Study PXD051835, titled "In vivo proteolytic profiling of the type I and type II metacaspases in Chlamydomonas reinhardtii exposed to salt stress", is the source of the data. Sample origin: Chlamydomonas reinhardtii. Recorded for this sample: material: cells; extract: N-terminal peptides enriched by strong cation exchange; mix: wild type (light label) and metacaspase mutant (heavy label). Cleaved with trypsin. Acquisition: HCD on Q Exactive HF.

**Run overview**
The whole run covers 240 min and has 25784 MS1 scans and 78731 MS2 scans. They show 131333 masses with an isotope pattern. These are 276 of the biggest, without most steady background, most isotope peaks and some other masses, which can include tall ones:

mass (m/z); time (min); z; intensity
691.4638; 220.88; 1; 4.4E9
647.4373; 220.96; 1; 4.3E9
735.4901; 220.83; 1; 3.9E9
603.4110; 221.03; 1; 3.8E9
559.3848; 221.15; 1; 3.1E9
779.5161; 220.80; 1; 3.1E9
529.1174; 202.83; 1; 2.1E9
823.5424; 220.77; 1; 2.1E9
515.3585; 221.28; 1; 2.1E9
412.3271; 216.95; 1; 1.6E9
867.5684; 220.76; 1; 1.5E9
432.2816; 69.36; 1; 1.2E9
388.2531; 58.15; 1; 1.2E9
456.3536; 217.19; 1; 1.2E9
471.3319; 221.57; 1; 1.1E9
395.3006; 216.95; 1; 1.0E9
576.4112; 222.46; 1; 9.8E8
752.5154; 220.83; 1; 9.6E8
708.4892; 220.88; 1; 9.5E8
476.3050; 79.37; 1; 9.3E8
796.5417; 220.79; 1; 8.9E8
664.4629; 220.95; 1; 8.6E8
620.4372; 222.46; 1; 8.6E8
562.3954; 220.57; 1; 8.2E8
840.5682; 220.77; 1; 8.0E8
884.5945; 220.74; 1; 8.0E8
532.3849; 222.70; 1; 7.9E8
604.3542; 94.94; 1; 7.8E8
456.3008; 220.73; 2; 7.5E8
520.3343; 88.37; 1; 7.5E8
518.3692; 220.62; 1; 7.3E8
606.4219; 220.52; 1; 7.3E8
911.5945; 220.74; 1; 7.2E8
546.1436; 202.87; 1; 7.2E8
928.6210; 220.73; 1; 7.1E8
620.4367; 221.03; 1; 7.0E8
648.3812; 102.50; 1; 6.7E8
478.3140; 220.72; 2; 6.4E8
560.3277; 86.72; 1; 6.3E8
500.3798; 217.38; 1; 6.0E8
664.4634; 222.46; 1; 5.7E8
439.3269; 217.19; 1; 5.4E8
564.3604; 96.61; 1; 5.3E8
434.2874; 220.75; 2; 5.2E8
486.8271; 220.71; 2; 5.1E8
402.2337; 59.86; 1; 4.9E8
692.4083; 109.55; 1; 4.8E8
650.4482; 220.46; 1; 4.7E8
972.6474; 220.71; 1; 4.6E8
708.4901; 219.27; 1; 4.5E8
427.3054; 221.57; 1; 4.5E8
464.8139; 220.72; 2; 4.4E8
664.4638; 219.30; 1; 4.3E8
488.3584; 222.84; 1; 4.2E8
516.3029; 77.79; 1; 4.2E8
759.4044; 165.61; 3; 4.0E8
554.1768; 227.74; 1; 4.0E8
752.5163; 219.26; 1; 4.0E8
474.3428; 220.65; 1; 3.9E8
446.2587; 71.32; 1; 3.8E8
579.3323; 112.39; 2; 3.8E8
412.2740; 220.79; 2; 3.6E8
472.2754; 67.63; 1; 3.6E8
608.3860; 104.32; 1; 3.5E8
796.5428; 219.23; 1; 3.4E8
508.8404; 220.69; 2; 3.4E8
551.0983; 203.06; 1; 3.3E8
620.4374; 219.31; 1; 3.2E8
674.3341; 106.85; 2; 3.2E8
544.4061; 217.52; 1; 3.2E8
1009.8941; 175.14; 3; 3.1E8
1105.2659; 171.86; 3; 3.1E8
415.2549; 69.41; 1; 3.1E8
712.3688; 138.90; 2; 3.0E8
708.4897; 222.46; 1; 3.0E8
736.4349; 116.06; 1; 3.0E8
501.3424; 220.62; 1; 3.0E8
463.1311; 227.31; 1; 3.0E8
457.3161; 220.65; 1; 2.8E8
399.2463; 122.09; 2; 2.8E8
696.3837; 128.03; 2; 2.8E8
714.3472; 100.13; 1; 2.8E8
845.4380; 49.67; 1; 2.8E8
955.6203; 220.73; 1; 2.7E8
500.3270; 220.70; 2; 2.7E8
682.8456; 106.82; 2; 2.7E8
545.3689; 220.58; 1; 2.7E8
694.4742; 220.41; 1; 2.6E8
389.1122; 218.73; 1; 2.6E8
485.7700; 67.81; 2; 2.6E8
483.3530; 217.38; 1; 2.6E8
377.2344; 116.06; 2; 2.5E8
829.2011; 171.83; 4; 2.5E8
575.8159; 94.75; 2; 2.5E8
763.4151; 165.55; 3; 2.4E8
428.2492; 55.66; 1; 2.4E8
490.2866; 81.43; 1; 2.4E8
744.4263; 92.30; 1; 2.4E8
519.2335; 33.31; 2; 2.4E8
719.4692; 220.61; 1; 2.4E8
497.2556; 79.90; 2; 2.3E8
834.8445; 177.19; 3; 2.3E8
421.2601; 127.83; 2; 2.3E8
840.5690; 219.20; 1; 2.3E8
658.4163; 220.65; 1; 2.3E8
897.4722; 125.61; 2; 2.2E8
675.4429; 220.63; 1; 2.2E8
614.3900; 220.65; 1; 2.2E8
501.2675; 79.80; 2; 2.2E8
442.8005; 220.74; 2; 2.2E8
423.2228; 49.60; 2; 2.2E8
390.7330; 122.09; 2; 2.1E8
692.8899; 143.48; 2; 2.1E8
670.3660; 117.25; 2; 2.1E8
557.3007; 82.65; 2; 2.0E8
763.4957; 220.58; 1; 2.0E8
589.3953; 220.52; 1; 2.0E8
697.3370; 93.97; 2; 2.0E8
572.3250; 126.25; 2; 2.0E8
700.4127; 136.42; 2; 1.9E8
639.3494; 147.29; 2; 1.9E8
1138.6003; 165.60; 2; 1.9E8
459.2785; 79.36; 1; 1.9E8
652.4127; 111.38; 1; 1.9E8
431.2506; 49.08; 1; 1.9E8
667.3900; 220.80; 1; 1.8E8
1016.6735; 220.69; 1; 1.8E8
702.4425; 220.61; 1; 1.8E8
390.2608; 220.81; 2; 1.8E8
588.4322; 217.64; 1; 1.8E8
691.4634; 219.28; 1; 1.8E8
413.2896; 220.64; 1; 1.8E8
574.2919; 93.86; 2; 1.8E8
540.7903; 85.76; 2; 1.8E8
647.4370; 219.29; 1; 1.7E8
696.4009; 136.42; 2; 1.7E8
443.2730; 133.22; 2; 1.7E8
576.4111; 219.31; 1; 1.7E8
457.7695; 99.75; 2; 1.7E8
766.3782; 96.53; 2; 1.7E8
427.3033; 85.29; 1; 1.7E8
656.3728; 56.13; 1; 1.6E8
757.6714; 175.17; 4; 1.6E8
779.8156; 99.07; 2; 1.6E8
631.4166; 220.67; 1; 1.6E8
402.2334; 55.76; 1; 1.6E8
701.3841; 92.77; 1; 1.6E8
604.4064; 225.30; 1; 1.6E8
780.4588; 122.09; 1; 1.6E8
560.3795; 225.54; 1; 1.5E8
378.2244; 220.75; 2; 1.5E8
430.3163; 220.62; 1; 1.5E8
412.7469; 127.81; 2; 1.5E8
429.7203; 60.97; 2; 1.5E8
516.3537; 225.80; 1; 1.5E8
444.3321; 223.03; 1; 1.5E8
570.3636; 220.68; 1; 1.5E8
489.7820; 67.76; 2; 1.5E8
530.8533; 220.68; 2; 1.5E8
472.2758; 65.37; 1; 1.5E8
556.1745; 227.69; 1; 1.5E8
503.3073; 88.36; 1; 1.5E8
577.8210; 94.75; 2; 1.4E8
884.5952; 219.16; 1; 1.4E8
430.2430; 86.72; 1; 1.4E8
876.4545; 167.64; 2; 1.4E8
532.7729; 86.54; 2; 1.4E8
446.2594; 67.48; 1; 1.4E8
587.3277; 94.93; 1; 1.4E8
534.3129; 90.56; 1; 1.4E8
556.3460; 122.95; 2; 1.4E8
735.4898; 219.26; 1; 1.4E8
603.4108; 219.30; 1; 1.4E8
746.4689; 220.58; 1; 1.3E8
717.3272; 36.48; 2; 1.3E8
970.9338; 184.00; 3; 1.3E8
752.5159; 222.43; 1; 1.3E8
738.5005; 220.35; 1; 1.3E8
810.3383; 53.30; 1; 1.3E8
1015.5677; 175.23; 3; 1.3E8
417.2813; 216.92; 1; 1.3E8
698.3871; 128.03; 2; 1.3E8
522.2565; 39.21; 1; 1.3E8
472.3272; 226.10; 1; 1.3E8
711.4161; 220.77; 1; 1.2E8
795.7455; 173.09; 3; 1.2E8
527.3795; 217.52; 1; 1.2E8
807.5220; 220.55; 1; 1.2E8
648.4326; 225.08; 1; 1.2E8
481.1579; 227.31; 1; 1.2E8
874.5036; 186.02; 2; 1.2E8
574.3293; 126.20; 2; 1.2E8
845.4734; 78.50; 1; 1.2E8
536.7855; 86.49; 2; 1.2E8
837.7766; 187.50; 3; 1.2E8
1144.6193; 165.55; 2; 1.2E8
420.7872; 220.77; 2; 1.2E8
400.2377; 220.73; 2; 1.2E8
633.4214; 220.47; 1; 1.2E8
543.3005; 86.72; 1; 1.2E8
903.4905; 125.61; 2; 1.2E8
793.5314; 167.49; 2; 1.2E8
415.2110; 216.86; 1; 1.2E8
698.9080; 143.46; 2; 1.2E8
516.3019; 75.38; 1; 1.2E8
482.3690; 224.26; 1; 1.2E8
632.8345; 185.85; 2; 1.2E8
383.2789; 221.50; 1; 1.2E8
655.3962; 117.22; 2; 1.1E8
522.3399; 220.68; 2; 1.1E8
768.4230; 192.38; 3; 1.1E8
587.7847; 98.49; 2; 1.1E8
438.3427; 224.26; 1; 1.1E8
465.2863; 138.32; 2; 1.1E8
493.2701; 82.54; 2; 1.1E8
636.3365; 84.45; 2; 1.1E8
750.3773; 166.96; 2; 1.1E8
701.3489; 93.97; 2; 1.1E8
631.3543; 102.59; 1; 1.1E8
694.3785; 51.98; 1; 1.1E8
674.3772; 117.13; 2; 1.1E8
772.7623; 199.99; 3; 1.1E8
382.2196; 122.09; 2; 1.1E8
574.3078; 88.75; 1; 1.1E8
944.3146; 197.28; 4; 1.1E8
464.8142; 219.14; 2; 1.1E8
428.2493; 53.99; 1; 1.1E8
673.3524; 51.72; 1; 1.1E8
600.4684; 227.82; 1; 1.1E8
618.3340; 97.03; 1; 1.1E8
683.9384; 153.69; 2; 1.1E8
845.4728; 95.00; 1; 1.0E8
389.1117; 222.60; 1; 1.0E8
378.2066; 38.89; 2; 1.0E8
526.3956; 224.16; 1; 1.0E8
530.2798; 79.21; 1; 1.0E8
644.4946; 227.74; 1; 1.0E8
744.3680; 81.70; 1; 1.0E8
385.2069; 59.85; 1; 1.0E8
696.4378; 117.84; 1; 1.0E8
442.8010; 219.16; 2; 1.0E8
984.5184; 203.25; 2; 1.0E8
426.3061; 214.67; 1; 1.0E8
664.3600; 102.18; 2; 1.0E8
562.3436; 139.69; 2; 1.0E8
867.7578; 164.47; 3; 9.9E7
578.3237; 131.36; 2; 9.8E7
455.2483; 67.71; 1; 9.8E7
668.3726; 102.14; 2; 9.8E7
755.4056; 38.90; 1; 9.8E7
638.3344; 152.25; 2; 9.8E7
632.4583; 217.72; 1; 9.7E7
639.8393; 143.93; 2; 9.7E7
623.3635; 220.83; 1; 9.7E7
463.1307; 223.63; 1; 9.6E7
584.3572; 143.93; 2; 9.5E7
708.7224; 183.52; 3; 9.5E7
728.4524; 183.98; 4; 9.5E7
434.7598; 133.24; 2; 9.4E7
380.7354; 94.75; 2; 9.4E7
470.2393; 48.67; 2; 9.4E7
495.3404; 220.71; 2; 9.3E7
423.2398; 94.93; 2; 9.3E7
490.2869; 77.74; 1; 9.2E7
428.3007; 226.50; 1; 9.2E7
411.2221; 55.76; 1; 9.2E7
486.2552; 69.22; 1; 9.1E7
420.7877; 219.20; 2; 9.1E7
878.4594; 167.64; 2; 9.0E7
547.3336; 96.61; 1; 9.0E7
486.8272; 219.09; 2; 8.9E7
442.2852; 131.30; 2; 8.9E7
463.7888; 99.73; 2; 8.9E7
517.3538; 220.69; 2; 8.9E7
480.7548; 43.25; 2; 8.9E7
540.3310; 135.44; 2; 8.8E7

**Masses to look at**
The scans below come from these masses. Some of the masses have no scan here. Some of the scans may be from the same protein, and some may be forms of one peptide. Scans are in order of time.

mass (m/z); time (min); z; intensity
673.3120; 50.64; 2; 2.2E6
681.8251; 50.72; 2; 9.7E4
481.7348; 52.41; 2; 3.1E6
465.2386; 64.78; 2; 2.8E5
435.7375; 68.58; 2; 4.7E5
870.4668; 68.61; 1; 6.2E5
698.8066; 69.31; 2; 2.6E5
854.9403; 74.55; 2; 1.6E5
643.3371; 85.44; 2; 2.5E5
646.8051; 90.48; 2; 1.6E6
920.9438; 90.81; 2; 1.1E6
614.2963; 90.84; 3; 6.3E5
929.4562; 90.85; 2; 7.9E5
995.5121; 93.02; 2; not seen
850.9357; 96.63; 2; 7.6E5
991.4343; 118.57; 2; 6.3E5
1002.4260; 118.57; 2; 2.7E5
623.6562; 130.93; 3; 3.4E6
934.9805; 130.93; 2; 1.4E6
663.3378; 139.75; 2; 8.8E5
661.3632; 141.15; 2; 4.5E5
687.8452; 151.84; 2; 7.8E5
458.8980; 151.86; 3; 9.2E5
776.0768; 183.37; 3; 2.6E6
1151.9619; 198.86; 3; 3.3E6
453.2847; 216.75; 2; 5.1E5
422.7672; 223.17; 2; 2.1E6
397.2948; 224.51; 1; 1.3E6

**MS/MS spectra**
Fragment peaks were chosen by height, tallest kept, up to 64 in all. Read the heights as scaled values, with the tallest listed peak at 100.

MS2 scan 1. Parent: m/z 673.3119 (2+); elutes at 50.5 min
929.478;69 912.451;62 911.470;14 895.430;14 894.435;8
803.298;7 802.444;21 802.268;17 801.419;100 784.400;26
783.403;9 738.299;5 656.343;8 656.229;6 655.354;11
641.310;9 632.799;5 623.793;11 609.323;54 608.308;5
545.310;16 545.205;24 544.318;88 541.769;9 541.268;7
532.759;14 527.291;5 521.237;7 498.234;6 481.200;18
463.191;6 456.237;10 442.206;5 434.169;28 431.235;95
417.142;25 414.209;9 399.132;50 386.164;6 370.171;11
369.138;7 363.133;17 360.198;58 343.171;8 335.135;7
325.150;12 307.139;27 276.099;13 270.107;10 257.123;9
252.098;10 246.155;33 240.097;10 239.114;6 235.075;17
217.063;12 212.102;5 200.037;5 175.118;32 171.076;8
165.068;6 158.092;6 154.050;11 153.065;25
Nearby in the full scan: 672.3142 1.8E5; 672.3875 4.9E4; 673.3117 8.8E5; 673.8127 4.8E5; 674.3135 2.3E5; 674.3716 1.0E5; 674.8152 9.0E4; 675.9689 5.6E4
ID: [-17.0265]-QASM[+15.9949]QQELANAR
Estimated probability: 0.99
Peak annotations:
- y1, 175.118
- y2, 246.155
- y3, 360.198
- y4, 431.235
- y5, 544.318
- y7, 801.419
- y8, 929.478
- b3, 270.107
- b4, 417.142
- b5, 545.205
- y1-NH3, 158.092
- y3-NH3, 343.171
- y4-NH3, 414.209
- y5-NH3, 527.291
- y6-H2O, 655.354
- y7-H2O, 783.403
- y8-H2O, 911.470
- y8-NH3, 912.451
- y8-H2O(2+), 456.237
- b3-H2O, 252.098
- b4-H2O, 399.132
- b5-CH4SO, 481.200
- b6-NH3, 656.229
- b7-CH4SO, 738.299
- parent-CH4SO(2+), 641.310
- int. SM[+15.9949]-H2O, 217.063
- int. SM[+15.9949], 235.075
- int. QQ, 257.123
- int. M[+15.9949]Q, 276.099
- int. SM[+15.9949]Q, 363.133
- int. QQE, 386.164
- int. ASM[+15.9949]Q, 434.169

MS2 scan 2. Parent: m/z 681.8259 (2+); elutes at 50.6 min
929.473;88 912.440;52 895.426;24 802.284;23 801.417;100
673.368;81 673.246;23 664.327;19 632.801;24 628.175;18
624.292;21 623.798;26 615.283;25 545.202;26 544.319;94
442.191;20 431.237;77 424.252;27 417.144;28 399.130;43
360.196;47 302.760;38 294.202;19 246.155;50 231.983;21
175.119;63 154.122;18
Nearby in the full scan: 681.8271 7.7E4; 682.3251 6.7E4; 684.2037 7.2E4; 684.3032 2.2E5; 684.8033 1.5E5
Compared with scan 1, this peptide measures about 17.03 Da heavier. Shared peaks include that scan's y1, y2, y3, y4, y5, y7 and y8.
ID: QASM[+15.9949]QQELANAR
Estimated probability: 0.99
Peak annotations:
- y1, 175.119
- y2, 246.155
- y3, 360.196
- y4, 431.237
- y5, 544.319
- y6, 673.368
- y7, 801.417
- y8, 929.473
- y8-NH3, 912.440
- b4-NH3, 417.144
- b5-NH3, 545.202

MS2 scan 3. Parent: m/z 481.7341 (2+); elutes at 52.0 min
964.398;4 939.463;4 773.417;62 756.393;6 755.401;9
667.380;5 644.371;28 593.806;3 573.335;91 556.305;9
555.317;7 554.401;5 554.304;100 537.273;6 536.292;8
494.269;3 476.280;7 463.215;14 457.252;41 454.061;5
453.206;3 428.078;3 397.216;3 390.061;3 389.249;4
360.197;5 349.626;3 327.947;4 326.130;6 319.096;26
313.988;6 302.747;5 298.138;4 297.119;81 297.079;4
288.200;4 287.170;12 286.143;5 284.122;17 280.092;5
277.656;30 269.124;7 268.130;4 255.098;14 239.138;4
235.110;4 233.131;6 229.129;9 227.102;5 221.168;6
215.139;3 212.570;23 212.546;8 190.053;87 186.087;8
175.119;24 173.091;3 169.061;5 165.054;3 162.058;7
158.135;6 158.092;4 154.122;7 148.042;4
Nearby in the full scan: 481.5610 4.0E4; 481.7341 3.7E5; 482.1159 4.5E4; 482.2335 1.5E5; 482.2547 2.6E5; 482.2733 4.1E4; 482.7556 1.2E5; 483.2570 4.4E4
ID: [+42.0106]-M[+15.9949]EAPSTLR
Estimated probability: 0.99
Peak annotations:
- y1, 175.119
- y2, 288.200
- y3, 389.249
- y4, 476.280
- y5, 573.335
- y5(2+), 287.170
- y6, 644.371
- y7, 773.417
- b1, 190.053
- b2, 319.096
- y1-NH3, 158.092
- y5-NH3, 556.305
- y7-H2O, 755.401
- y7-NH3, 756.393
- b2-CH4SO, 255.098
- a1, 162.058
- int. TL, 215.139
- int. EAP, 298.138

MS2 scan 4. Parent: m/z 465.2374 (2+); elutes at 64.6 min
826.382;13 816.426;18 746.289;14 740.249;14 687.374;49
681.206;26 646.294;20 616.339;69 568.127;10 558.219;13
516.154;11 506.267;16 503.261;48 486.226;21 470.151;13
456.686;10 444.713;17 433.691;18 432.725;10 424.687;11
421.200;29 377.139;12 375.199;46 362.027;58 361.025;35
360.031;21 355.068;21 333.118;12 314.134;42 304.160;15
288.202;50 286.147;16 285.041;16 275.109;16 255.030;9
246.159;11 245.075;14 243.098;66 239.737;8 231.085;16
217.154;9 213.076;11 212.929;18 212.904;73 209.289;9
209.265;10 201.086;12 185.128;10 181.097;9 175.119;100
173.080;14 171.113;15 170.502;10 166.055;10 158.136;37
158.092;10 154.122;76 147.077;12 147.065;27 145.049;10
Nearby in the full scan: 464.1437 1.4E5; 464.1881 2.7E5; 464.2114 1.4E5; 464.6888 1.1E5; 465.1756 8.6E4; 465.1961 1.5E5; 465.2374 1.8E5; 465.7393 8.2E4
ID: [+42.0106]-AEALQAER
Estimated probability: 0.99
Peak annotations:
- y1, 175.119
- y2, 304.160
- y3, 375.199
- y4, 503.261
- y5, 616.339
- y6, 687.374
- y7, 816.426
- b2, 243.098
- b3, 314.134
- y1-NH3, 158.092
- y2-H2O, 286.147
- y4-NH3, 486.226

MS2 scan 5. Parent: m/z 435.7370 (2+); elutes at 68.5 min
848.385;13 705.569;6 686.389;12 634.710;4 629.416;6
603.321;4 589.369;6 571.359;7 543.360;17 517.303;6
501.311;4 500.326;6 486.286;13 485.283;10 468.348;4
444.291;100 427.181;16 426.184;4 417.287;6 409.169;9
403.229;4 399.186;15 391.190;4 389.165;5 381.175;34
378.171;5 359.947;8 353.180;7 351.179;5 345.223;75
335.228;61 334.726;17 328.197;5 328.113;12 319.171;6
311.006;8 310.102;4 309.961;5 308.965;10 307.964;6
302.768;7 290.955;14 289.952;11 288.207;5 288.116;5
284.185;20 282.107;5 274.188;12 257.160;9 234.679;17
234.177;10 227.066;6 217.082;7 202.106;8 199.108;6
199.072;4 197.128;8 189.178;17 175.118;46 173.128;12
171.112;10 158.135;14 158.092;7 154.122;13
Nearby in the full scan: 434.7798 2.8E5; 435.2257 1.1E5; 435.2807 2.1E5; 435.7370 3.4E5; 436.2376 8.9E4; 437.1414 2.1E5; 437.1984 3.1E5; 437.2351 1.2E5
ID: [-17.0265]-QDTVVAVR
Estimated probability: 0.99
Peak annotations:
- y1, 175.118
- y2, 274.188
- y3, 345.223
- y4, 444.291
- y5, 543.360
- b2, 227.066
- b3, 328.113
- b4, 427.181
- y1-NH3, 158.092
- y2-NH3, 257.160
- y3-NH3, 328.197
- b3-H2O, 310.102
- b4-H2O, 409.169
- a2, 199.072
- a4, 399.186

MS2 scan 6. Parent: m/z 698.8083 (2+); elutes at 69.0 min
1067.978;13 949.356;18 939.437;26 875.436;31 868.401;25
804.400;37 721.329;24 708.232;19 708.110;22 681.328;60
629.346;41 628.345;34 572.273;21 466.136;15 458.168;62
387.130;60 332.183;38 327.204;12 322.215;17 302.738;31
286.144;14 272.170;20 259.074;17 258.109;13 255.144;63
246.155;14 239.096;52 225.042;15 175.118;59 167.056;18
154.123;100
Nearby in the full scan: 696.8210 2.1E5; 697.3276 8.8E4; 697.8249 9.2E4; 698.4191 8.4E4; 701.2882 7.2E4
ID: [-17.0265]-QM[+15.9949]QAAFQEAM[+15.9949]AR
Estimated probability: 0.99
Peak annotations:
- y1, 175.118
- y2, 246.155
- y6, 721.329
- y7, 868.401
- y8, 939.437
- b2, 259.074
- b3, 387.130
- b4, 458.168
- y7-CH4SO, 804.400
- y8-CH4SO, 875.436

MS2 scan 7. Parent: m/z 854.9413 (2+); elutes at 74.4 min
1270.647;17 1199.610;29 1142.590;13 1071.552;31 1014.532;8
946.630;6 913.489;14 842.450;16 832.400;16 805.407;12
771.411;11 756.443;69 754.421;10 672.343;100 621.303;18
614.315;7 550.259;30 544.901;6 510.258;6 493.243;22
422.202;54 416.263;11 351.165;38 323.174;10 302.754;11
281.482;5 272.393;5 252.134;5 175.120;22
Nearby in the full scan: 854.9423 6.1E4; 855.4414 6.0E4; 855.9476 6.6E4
ID: QPAAAAGAGTAAVPGGGAASR
Estimated probability: 0.99
Peak annotations:
- y1, 175.120
- y8, 672.343
- y9, 771.411
- y10, 842.450
- y11, 913.489
- y12, 1014.532
- y13, 1071.552
- y14, 1142.590
- y15, 1199.610
- y16, 1270.647
- b4-NH3, 351.165
- b5-NH3, 422.202
- b6-NH3, 493.243
- b7-NH3, 550.259
- b8-NH3, 621.303

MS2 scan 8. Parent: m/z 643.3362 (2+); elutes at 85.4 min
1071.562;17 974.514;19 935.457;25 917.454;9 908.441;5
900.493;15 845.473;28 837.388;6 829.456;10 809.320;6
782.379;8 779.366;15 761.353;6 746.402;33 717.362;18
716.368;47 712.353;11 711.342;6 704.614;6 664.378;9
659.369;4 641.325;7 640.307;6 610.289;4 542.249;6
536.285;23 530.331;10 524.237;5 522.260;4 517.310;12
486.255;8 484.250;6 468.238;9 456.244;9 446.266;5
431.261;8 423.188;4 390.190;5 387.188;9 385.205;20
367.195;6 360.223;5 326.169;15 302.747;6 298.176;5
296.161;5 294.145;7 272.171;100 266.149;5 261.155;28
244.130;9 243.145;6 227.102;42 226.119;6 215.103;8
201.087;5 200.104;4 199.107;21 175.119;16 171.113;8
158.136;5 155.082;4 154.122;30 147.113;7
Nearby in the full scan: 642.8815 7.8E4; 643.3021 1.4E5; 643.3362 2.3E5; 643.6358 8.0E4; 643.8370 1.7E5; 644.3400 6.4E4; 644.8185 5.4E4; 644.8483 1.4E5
ID: [+42.0106]-ATPEVSEVAVNK
Estimated probability: 0.99
Peak annotations:
- y1, 147.113
- y2, 261.155
- y3, 360.223
- y4, 431.261
- y5, 530.331
- y6, 659.369
- y7, 746.402
- y8, 845.473
- y9, 974.514
- y10, 1071.562
- y10(2+), 536.285
- b2, 215.103
- y2-H2O, 243.145
- y2-NH3, 244.130
- b3-H2O, 294.145
- b4-H2O, 423.188
- b5-H2O, 522.260
- b8-H2O, 837.388
- b9-H2O, 908.441
- int. PEV, 326.169
- int. SEVA, 387.188
- int. PEVSE, 542.249

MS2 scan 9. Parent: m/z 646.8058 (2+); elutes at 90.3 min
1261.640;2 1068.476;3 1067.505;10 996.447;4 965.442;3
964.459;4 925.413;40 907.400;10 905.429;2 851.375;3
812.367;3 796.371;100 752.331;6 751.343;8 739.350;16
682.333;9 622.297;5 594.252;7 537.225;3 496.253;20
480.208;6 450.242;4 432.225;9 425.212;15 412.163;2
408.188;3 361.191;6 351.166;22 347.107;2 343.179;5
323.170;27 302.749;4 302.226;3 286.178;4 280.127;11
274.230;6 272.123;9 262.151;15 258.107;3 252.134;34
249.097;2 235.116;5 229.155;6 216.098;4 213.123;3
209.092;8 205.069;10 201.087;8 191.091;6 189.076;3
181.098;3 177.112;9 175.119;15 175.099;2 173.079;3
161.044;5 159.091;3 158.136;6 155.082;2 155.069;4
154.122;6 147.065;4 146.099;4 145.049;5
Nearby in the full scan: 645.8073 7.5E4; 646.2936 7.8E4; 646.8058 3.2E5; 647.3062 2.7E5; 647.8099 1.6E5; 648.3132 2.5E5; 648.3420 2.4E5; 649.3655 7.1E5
ID: QPAAEGGWAYSR
Estimated probability: 0.99
Peak annotations:
- y1, 175.119
- y2, 262.151
- y3, 425.212
- y4, 496.253
- y5, 682.333
- y6, 739.350
- y7, 796.371
- y8, 925.413
- y9, 996.447
- y3-NH3, 408.188
- y8-H2O, 907.400
- b2-NH3, 209.092
- b3-NH3, 280.127
- b4-NH3, 351.166
- b5-NH3, 480.208
- b6-NH3, 537.225
- b7-NH3, 594.252
- b9-NH3, 851.375
- int. AE, 201.087
- int. AEG, 258.107
- int. AAE, 272.123
- immonium W, 159.091

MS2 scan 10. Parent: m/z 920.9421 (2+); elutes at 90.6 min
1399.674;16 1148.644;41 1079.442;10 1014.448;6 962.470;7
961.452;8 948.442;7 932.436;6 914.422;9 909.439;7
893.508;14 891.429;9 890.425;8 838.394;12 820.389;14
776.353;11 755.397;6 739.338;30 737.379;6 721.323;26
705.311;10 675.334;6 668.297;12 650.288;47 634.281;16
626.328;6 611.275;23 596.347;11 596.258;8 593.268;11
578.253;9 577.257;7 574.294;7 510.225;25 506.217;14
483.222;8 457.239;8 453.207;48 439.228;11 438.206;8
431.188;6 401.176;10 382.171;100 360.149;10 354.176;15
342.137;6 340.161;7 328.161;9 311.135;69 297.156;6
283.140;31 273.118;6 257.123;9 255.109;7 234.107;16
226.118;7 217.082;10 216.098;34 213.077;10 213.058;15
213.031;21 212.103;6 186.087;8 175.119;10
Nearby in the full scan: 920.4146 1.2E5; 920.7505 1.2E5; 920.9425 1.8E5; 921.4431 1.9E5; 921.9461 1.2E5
ID: [-17.0265]-QAGAAAGTGAVAGVAAGAGAGSQS
Estimated probability: 0.99
Peak annotations:
- y2, 234.107
- y6, 506.217
- y7, 577.257
- y8, 634.281
- y9, 705.311
- y10, 776.353
- y12, 932.436
- b4, 311.135
- b5, 382.171
- b6, 453.207
- b7, 510.225
- b8, 611.275
- b9, 668.297
- b10, 739.338
- b11, 838.394
- b12, 909.439
- y2-H2O, 216.098
- y2-NH3, 217.082
- y4-H2O, 360.149
- y5-H2O, 431.188
- y12-H2O, 914.422
- b8-H2O, 593.268
- b9-H2O, 650.288
- b10-H2O, 721.323
- b11-H2O, 820.389
- b12-H2O, 891.429
- b13-H2O, 948.442
- a3, 212.103
- a4, 283.140
- a5, 354.176
- int. GAG, 186.087
- int. GSQ-H2O, 255.109
- int. AGAG, 257.123
- int. GSQ, 273.118

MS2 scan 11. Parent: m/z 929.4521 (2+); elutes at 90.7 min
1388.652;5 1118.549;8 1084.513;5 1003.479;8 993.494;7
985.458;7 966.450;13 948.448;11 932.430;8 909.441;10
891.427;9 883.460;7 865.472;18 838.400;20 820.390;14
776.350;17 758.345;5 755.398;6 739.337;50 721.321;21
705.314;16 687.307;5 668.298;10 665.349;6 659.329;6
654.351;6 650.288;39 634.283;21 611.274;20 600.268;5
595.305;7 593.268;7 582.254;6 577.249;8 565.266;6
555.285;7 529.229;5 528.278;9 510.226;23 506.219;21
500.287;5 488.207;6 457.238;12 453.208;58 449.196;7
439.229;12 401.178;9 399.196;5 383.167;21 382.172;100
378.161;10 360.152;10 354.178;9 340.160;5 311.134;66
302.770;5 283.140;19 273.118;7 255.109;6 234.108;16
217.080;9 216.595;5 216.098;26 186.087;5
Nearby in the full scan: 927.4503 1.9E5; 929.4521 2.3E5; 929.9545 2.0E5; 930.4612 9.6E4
Against scan 10, the neutral mass is about 17.02 Da heavier. Recurring here: that scan's y2, y6, y7, y8, y9, y10 and y12. Shifted by that mass: scan 10's b5 to 399.196.
ID: QAGAAAGTGAVAGVAAGAGAGSQS
Estimated probability: 0.99
Peak annotations:
- y2, 234.108
- y4, 378.161
- y5, 449.196
- y6, 506.219
- y7, 577.249
- y8, 634.283
- y9, 705.314
- y10, 776.350
- y12, 932.430
- y13, 1003.479
- y18, 1388.652
- b5, 399.196
- y2-H2O, 216.098
- y2-NH3, 217.080
- y4-H2O, 360.152
- y6-H2O, 488.207
- y9-H2O, 687.307
- y10-H2O, 758.345
- y13-H2O, 985.458
- b4-NH3, 311.134
- b5-NH3, 382.172
- b6-NH3, 453.208
- b7-NH3, 510.226
- b8-NH3, 611.274
- b9-NH3, 668.298
- b10-NH3, 739.337
- b11-NH3, 838.400
- b12-NH3, 909.441
- b13-NH3, 966.450
- int. GAG, 186.087
- int. GSQ-H2O, 255.109
- int. GSQ, 273.118

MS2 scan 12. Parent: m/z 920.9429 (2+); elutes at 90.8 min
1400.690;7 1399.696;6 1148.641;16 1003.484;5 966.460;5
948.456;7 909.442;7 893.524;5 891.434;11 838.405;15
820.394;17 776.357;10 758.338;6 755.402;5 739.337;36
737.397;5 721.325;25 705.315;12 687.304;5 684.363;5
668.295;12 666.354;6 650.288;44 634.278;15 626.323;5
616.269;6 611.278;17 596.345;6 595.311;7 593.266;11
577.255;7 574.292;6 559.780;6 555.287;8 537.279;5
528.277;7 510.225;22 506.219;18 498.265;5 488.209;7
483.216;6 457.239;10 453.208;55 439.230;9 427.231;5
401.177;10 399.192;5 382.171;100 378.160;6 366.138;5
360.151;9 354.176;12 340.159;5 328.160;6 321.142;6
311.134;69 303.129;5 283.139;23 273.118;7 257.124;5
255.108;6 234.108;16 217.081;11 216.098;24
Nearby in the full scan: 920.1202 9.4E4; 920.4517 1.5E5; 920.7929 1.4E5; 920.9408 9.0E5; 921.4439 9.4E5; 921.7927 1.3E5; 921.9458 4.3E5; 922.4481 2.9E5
The same precursor as scan 10 and at about the same time. Shared peaks include scan 10's b11, b12, y2, y6, y7, y8, y9 and y10.
ID: [-17.0265]-QAGAAAGTGAVAGVAAGAGAGSQS
Estimated probability: 0.99
Peak annotations:
- y2, 234.108
- y3, 321.142
- y4, 378.160
- y6, 506.219
- y7, 577.255
- y8, 634.278
- y9, 705.315
- y10, 776.357
- y13, 1003.484
- b4, 311.134
- b5, 382.171
- b6, 453.208
- b7, 510.225
- b8, 611.278
- b9, 668.295
- b10, 739.337
- b11, 838.405
- b12, 909.442
- b13, 966.460
- y2-H2O, 216.098
- y2-NH3, 217.081
- y3-H2O, 303.129
- y4-H2O, 360.151
- y6-H2O, 488.209
- y8-H2O, 616.269
- y9-H2O, 687.304
- y10-H2O, 758.338
- b8-H2O, 593.266
- b9-H2O, 650.288
- b10-H2O, 721.325
- b11-H2O, 820.394
- b12-H2O, 891.434
- b13-H2O, 948.456
- a4, 283.139
- a5, 354.176
- int. GSQ-H2O, 255.108
- int. AGAG, 257.124
- int. GSQ, 273.118

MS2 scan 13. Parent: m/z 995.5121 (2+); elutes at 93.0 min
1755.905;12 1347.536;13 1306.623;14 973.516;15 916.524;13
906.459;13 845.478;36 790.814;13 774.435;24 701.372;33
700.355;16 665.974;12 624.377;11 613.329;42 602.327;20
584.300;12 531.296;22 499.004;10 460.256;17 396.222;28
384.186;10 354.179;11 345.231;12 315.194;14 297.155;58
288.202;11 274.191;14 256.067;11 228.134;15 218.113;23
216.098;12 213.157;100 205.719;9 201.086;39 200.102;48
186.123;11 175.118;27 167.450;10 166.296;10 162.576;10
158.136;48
ID: unassigned

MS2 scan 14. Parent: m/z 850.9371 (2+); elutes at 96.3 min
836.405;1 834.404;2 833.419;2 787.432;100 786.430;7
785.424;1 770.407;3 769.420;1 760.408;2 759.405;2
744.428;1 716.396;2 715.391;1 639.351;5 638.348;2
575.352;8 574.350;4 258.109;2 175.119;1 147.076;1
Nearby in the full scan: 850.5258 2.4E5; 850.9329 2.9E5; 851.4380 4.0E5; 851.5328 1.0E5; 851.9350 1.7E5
ID: NAGLTGGPPPPPAGQLEQ
Estimated probability: 0.60
Peak annotations:
- y1, 147.076
- y2-H2O, 258.109

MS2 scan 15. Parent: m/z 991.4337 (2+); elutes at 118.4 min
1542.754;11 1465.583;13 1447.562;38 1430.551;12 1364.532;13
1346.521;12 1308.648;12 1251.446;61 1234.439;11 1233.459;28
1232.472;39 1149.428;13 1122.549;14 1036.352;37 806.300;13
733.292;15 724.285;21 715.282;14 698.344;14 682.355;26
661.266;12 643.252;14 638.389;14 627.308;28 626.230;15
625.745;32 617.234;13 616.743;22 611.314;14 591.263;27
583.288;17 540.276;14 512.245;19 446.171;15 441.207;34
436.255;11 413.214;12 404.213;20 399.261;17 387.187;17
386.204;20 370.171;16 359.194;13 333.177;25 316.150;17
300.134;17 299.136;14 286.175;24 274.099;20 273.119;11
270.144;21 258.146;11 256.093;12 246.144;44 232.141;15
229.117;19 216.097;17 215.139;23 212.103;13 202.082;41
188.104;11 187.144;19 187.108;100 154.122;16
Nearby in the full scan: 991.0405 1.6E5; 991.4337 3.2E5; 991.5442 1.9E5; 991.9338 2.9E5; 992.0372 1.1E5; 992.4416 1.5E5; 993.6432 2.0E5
ID: NTPNSM[+15.9949]SSADDDITIASNL
Estimated probability: 0.90
Peak annotations:
- y2, 246.144
- y3, 333.177
- y4, 404.213
- b2, 216.097
- b6, 661.266
- b12, 1251.446
- b13, 1364.532
- b14, 1465.583
- y2-NH3, 229.117
- y3-NH3, 316.150
- y4-H2O, 386.204
- y4-NH3, 387.187
- b6-H2O, 643.252
- b12-NH3, 1234.439
- b13-H2O, 1346.521
- b14-H2O, 1447.562
- a2, 188.104
- int. ASN, 273.119
- int. TIA, 286.175
- int. PNS, 299.136
- int. ITIA, 399.261
- int. PNSM[+15.9949], 446.171

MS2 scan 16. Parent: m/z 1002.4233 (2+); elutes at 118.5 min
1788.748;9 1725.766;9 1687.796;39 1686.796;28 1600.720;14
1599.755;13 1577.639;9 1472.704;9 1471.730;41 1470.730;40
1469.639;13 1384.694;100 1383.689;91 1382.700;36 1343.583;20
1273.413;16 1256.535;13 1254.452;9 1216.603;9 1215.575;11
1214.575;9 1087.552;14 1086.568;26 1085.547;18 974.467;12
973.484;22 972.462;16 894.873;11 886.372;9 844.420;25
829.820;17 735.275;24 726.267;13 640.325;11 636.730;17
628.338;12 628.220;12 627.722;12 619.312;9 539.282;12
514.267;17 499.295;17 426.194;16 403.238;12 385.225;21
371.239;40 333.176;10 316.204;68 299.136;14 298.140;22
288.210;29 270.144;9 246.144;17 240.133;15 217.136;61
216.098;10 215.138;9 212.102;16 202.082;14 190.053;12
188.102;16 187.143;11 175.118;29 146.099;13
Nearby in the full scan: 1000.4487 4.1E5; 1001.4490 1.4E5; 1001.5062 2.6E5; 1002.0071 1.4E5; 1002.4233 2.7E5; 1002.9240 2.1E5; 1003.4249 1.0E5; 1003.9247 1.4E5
ID: no confident match

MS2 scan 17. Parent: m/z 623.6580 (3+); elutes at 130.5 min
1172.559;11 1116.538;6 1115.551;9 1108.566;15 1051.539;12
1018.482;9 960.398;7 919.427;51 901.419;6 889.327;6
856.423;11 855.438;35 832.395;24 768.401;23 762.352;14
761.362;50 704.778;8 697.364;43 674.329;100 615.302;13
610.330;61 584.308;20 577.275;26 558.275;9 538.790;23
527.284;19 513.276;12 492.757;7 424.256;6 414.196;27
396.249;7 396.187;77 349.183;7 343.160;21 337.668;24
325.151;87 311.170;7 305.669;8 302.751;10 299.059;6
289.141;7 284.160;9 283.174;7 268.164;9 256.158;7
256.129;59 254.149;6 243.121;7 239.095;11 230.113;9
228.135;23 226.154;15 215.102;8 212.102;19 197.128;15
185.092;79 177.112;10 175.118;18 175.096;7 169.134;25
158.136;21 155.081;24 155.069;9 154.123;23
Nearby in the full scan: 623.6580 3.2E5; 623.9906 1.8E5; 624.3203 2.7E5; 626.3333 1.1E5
ID: [+42.0106]-AAASALGLGPVSASPPAM[+15.9949]SR
Estimated probability: 0.99
Peak annotations:
- y1, 175.118
- y5, 577.275
- y5(2+), 289.141
- y6, 674.329
- y6(2+), 337.668
- y7, 761.362
- y8, 832.395
- y9, 919.427
- y10, 1018.482
- y11, 1115.551
- y11(2+), 558.275
- y12, 1172.559
- b2, 185.092
- b3, 256.129
- b4, 343.160
- b5, 414.196
- b6, 527.284
- b7, 584.308
- y5-CH4SO, 513.276
- y6-CH4SO, 610.330
- y6-CH4SO(2+), 305.669
- y7-CH4SO, 697.364
- y8-CH4SO, 768.401
- y9-H2O, 901.419
- y12-CH4SO, 1108.566
- b4-H2O, 325.151
- b5-H2O, 396.187
- a3, 228.135
- int. GP, 155.081
- int. PV-CO, 169.134
- int. PV, 197.128
- int. AAS-H2O, 212.102
- int. AAS, 230.113
- int. GPV, 254.149
- int. LGP, 268.164
- int. PVS, 284.160

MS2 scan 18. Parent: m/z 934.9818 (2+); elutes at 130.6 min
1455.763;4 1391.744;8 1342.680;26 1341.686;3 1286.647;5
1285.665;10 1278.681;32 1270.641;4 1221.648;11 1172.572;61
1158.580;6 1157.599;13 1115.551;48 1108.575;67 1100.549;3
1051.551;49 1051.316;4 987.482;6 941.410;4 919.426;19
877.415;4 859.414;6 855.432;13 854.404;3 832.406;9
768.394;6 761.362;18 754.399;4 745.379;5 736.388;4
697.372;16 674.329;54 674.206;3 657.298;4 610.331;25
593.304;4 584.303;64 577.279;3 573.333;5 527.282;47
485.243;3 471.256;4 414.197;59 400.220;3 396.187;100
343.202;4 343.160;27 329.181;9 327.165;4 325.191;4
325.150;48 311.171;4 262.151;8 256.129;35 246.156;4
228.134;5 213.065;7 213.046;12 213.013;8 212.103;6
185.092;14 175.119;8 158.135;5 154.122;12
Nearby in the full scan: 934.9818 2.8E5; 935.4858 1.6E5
The same neutral mass as scan 17, at another charge and at about the same time. The peaks in common include that scan's b7, y1, y5, y6, y7, y9, y11 and y12.
ID: [+42.0106]-AAASALGLGPVSASPPAM[+15.9949]SR
Estimated probability: 0.99
Peak annotations:
- y1, 175.119
- y2, 262.151
- y5, 577.279
- y6, 674.329
- y7, 761.362
- y9, 919.426
- y11, 1115.551
- y12, 1172.572
- y13, 1285.665
- y14, 1342.680
- y15, 1455.763
- b2, 185.092
- b3, 256.129
- b4, 343.160
- b5, 414.197
- b6, 527.282
- b7, 584.303
- y6-CH4SO, 610.331
- y6-NH3, 657.298
- y8-CH4SO, 768.394
- y9-CH4SO, 855.432
- y11-CH4SO, 1051.551
- y12-CH4SO, 1108.575
- y14-CH4SO, 1278.681
- b4-H2O, 325.150
- b5-H2O, 396.187
- a3, 228.134
- int. SALG, 329.181

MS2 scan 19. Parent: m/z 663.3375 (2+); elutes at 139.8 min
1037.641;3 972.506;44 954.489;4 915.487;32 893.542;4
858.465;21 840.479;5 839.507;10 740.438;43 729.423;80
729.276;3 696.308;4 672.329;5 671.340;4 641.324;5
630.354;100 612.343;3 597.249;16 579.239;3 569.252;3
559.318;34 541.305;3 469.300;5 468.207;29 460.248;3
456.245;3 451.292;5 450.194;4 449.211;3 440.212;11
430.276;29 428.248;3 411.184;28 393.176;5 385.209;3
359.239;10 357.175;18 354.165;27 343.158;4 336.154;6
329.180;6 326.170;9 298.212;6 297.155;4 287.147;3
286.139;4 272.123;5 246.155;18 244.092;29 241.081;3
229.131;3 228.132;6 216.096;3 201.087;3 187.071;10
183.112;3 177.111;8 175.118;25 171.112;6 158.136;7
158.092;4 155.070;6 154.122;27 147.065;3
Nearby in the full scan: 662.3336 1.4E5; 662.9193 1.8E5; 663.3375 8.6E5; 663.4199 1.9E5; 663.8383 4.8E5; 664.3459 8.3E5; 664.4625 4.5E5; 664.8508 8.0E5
ID: [-17.0265]-QELGGEVAEALAR
Estimated probability: 0.99
Peak annotations:
- y1, 175.118
- y2, 246.155
- y3, 359.239
- y4, 430.276
- y5, 559.318
- y6, 630.354
- y7, 729.423
- y8, 858.465
- y9, 915.487
- y10, 972.506
- b2, 241.081
- b3, 354.165
- b4, 411.184
- b5, 468.207
- b6, 597.249
- y1-NH3, 158.092
- y2-NH3, 229.131
- y5-H2O, 541.305
- y6-H2O, 612.343
- y10-H2O, 954.489
- b3-H2O, 336.154
- b4-H2O, 393.176
- b5-H2O, 450.194
- b6-H2O, 579.239
- a3, 326.170
- a5, 440.212
- a6, 569.252
- int. LG, 171.112
- int. GE, 187.071
- int. AE, 201.087
- int. LGG, 228.132
- int. GGE, 244.092
- int. AEA, 272.123
- int. GEV, 286.139
- int. GGEV, 343.158
- int. ELGG, 357.175
- int. AEAL, 385.209

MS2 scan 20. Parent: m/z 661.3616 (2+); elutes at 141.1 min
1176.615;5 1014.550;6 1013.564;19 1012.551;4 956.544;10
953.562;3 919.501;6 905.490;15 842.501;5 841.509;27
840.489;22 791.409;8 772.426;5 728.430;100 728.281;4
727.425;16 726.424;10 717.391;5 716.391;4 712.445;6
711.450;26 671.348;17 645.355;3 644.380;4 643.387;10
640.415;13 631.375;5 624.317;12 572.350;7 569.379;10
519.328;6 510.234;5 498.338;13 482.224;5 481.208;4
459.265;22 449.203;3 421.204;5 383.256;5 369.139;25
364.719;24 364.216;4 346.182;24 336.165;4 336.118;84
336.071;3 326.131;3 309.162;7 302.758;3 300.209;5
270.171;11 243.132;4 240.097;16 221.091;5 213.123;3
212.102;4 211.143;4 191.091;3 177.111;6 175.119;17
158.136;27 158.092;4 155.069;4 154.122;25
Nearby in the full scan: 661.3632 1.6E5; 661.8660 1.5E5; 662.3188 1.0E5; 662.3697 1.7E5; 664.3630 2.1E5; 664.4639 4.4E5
ID: [-17.0265]-QQELEAAAPLLR
Estimated probability: 0.99
Peak annotations:
- y1, 175.119
- y4, 498.338
- y5, 569.379
- y6, 640.415
- y7, 711.450
- y8, 840.489
- y9, 953.562
- b2, 240.097
- b3, 369.139
- b4, 482.224
- y1-NH3, 158.092
- a2, 212.102

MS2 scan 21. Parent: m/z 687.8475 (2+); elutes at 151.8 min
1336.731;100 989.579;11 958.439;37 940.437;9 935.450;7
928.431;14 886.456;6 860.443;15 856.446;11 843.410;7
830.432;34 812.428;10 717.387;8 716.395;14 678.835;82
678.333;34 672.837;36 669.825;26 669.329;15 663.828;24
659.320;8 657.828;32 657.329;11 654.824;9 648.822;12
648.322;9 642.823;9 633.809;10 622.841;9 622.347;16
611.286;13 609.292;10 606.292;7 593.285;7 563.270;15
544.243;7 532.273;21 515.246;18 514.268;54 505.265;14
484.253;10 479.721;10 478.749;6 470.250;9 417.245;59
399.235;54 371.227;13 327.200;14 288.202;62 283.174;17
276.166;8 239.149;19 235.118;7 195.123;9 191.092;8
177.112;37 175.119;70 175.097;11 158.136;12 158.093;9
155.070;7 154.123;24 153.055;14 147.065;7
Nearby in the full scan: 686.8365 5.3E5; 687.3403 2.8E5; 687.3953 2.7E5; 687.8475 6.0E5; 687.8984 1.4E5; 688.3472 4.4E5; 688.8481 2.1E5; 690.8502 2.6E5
ID: AADKQSELDELR
Estimated probability: 0.90
Peak annotations:
- y1, 175.119
- y2, 288.202
- y3, 417.245
- y4, 532.273
- b5, 514.268
- b8, 843.410
- b9, 958.439
- b9(2+), 479.721
- b10(2+), 544.243
- y1-NH3, 158.093
- y3-H2O, 399.235
- y4-NH3, 515.246
- b9-H2O, 940.437
- parent-H2O(2+), 678.835

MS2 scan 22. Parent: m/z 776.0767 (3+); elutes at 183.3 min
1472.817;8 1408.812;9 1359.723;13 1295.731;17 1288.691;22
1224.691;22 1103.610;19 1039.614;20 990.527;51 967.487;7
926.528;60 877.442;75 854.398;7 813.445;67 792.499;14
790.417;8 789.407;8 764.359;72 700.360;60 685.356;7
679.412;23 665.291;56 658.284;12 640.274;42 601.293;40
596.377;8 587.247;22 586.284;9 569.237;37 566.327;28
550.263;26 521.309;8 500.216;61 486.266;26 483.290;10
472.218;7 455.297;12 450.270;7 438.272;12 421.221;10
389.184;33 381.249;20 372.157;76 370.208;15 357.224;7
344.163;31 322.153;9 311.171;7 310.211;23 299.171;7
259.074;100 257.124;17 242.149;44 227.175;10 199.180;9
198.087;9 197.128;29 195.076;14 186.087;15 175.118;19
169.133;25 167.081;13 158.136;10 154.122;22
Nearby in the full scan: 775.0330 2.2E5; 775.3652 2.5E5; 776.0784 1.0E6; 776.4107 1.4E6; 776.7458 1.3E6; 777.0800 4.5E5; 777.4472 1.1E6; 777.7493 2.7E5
ID: [-17.0265]-QM[+15.9949]LQSAPVLAGQLLLVDEVM[+15.9949]R
Estimated probability: 0.99
Peak annotations:
- y1, 175.118
- y2, 322.153
- y3, 421.221
- y4, 550.263
- y5, 665.291
- y6, 764.359
- y7, 877.442
- y8, 990.527
- y9, 1103.610
- y11, 1288.691
- y12, 1359.723
- y13, 1472.817
- b2, 259.074
- b3, 372.157
- b4, 500.216
- b5, 587.247
- b6, 658.284
- b8, 854.398
- b9, 967.487
- y3-CH4SO, 357.224
- y4-CH4SO, 486.266
- y5-CH4SO, 601.293
- y6-CH4SO, 700.360
- y7-CH4SO, 813.445
- y8-CH4SO, 926.528
- y9-CH4SO, 1039.614
- y11-CH4SO, 1224.691
- y12-CH4SO, 1295.731
- y13-CH4SO, 1408.812
- b2-CH4SO, 195.076
- b5-H2O, 569.237
- b6-H2O, 640.274
- a3, 344.163
- a4, 472.218
- int. PV-CO, 169.133
- int. GQ, 186.087
- int. PV, 197.128
- int. LL-CO, 199.180
- int. LL, 227.175
- int. LQ, 242.149
- int. AGQ, 257.124
- int. GQL, 299.171
- int. PVL, 310.211
- int. LAGQ, 370.208
- int. APVL, 381.249
- int. M[+15.9949]LQ, 389.184
- int. PVLAG, 438.272
- int. PVLAGQ, 566.327

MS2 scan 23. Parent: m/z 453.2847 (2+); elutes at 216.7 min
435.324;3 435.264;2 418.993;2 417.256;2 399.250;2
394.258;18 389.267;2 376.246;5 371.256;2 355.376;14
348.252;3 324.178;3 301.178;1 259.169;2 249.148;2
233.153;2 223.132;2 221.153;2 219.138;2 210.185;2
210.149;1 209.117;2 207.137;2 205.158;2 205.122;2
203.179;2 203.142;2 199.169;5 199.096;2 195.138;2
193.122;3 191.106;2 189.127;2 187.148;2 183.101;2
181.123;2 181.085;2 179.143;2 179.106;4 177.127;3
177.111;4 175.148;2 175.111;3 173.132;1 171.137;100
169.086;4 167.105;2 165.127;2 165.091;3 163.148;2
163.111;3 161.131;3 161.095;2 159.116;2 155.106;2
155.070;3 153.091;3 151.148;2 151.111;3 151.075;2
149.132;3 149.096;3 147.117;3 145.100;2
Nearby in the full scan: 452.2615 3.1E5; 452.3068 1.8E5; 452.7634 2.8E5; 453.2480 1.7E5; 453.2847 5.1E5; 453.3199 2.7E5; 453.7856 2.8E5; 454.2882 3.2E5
ID: unknown

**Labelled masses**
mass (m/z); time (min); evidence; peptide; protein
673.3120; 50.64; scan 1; [-17.0265]-QASM[+15.9949]QQELANAR; CFAP45
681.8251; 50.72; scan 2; QASM[+15.9949]QQELANAR; CFAP45
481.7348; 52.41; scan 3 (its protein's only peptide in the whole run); [+42.0106]-M[+15.9949]EAPSTLR; Histidinol dehydrogenase, chloroplastic (A0A2K3E0A8) (rests on one peptide)
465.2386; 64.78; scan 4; [+42.0106]-AEALQAER; Uncharacterized protein (A0A2K3CXB6)
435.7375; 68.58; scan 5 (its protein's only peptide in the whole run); [-17.0265]-QDTVVAVR; Galactokinase (A0A2K3CR25) (rests on one peptide)
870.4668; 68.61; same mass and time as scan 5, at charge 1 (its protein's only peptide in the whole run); [-17.0265]-QDTVVAVR; Galactokinase (A0A2K3CR25) (rests on one peptide)
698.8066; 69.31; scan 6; [-17.0265]-QM[+15.9949]QAAFQEAM[+15.9949]AR; Uncharacterized protein (A0A2K3CXB6)
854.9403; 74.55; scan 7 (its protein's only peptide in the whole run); QPAAAAGAGTAAVPGGGAASR; C2 domain-containing protein (A0A2K3DEH2) (rests on one peptide)
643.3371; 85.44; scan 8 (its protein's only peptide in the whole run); [+42.0106]-ATPEVSEVAVNK; S-formylglutathione hydrolase (A0A2K3DW83) (rests on one peptide)
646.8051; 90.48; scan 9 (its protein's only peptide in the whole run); QPAAEGGWAYSR; Uncharacterized protein (A0A2K3CST8) (rests on one peptide)
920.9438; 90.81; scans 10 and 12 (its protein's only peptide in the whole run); [-17.0265]-QAGAAAGTGAVAGVAAGAGAGSQS; Uncharacterized protein (A8HQP3) (rests on one peptide)
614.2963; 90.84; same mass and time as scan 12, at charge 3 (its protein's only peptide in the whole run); [-17.0265]-QAGAAAGTGAVAGVAAGAGAGSQS; Uncharacterized protein (A8HQP3) (rests on one peptide)
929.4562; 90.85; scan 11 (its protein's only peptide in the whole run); QAGAAAGTGAVAGVAAGAGAGSQS; Uncharacterized protein (A8HQP3) (rests on one peptide)
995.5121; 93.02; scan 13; not assigned; -
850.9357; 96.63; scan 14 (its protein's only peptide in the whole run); NAGLTGGPPPPPAGQLEQ (uncertain); 6-phosphogluconate dehydrogenase (A0A2K3DF25), if the peptide is right (rests on one peptide)
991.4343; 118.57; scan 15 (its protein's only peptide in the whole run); NTPNSM[+15.9949]SSADDDITIASNL; Calcineurin-like phosphoesterase domain-containing protein (A8IRJ2) (rests on one peptide)
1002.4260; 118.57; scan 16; not assigned; -
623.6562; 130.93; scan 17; [+42.0106]-AAASALGLGPVSASPPAM[+15.9949]SR; tRNA ligase phosphodiesterase domain-containing protein (A0A2K3DLH3)
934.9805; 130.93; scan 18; [+42.0106]-AAASALGLGPVSASPPAM[+15.9949]SR; tRNA ligase phosphodiesterase domain-containing protein (A0A2K3DLH3)
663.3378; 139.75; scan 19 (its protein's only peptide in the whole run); [-17.0265]-QELGGEVAEALAR; RAP domain-containing protein (A0A2K3CND6) (rests on one peptide)
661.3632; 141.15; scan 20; [-17.0265]-QQELEAAAPLLR; Uncharacterized protein (A0A2K3CXB6)
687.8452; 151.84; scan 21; AADKQSELDELR; CFAP45
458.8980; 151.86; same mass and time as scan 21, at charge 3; AADKQSELDELR; CFAP45
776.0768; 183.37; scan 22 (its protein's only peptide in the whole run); [-17.0265]-QM[+15.9949]LQSAPVLAGQLLLVDEVM[+15.9949]R; Uncharacterized protein (A0A2K3DD34) (rests on one peptide)
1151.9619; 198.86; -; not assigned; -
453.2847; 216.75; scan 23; not assigned; -
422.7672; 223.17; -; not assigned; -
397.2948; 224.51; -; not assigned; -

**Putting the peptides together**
- Scans 1, 2 and 21: 2 peptides of Cilia- and flagella-associated protein 45 (CFAP45, A8I9E8). These scans cover residues 335-346 and 369-380 of its 501 residues.
- Scans 4, 6 and 20: 3 peptides of Uncharacterized protein (CHLRE_14g610900v5, A0A2K3CXB6). These scans cover residues 153-164, 187-198 and 685-692 of its 817 residues.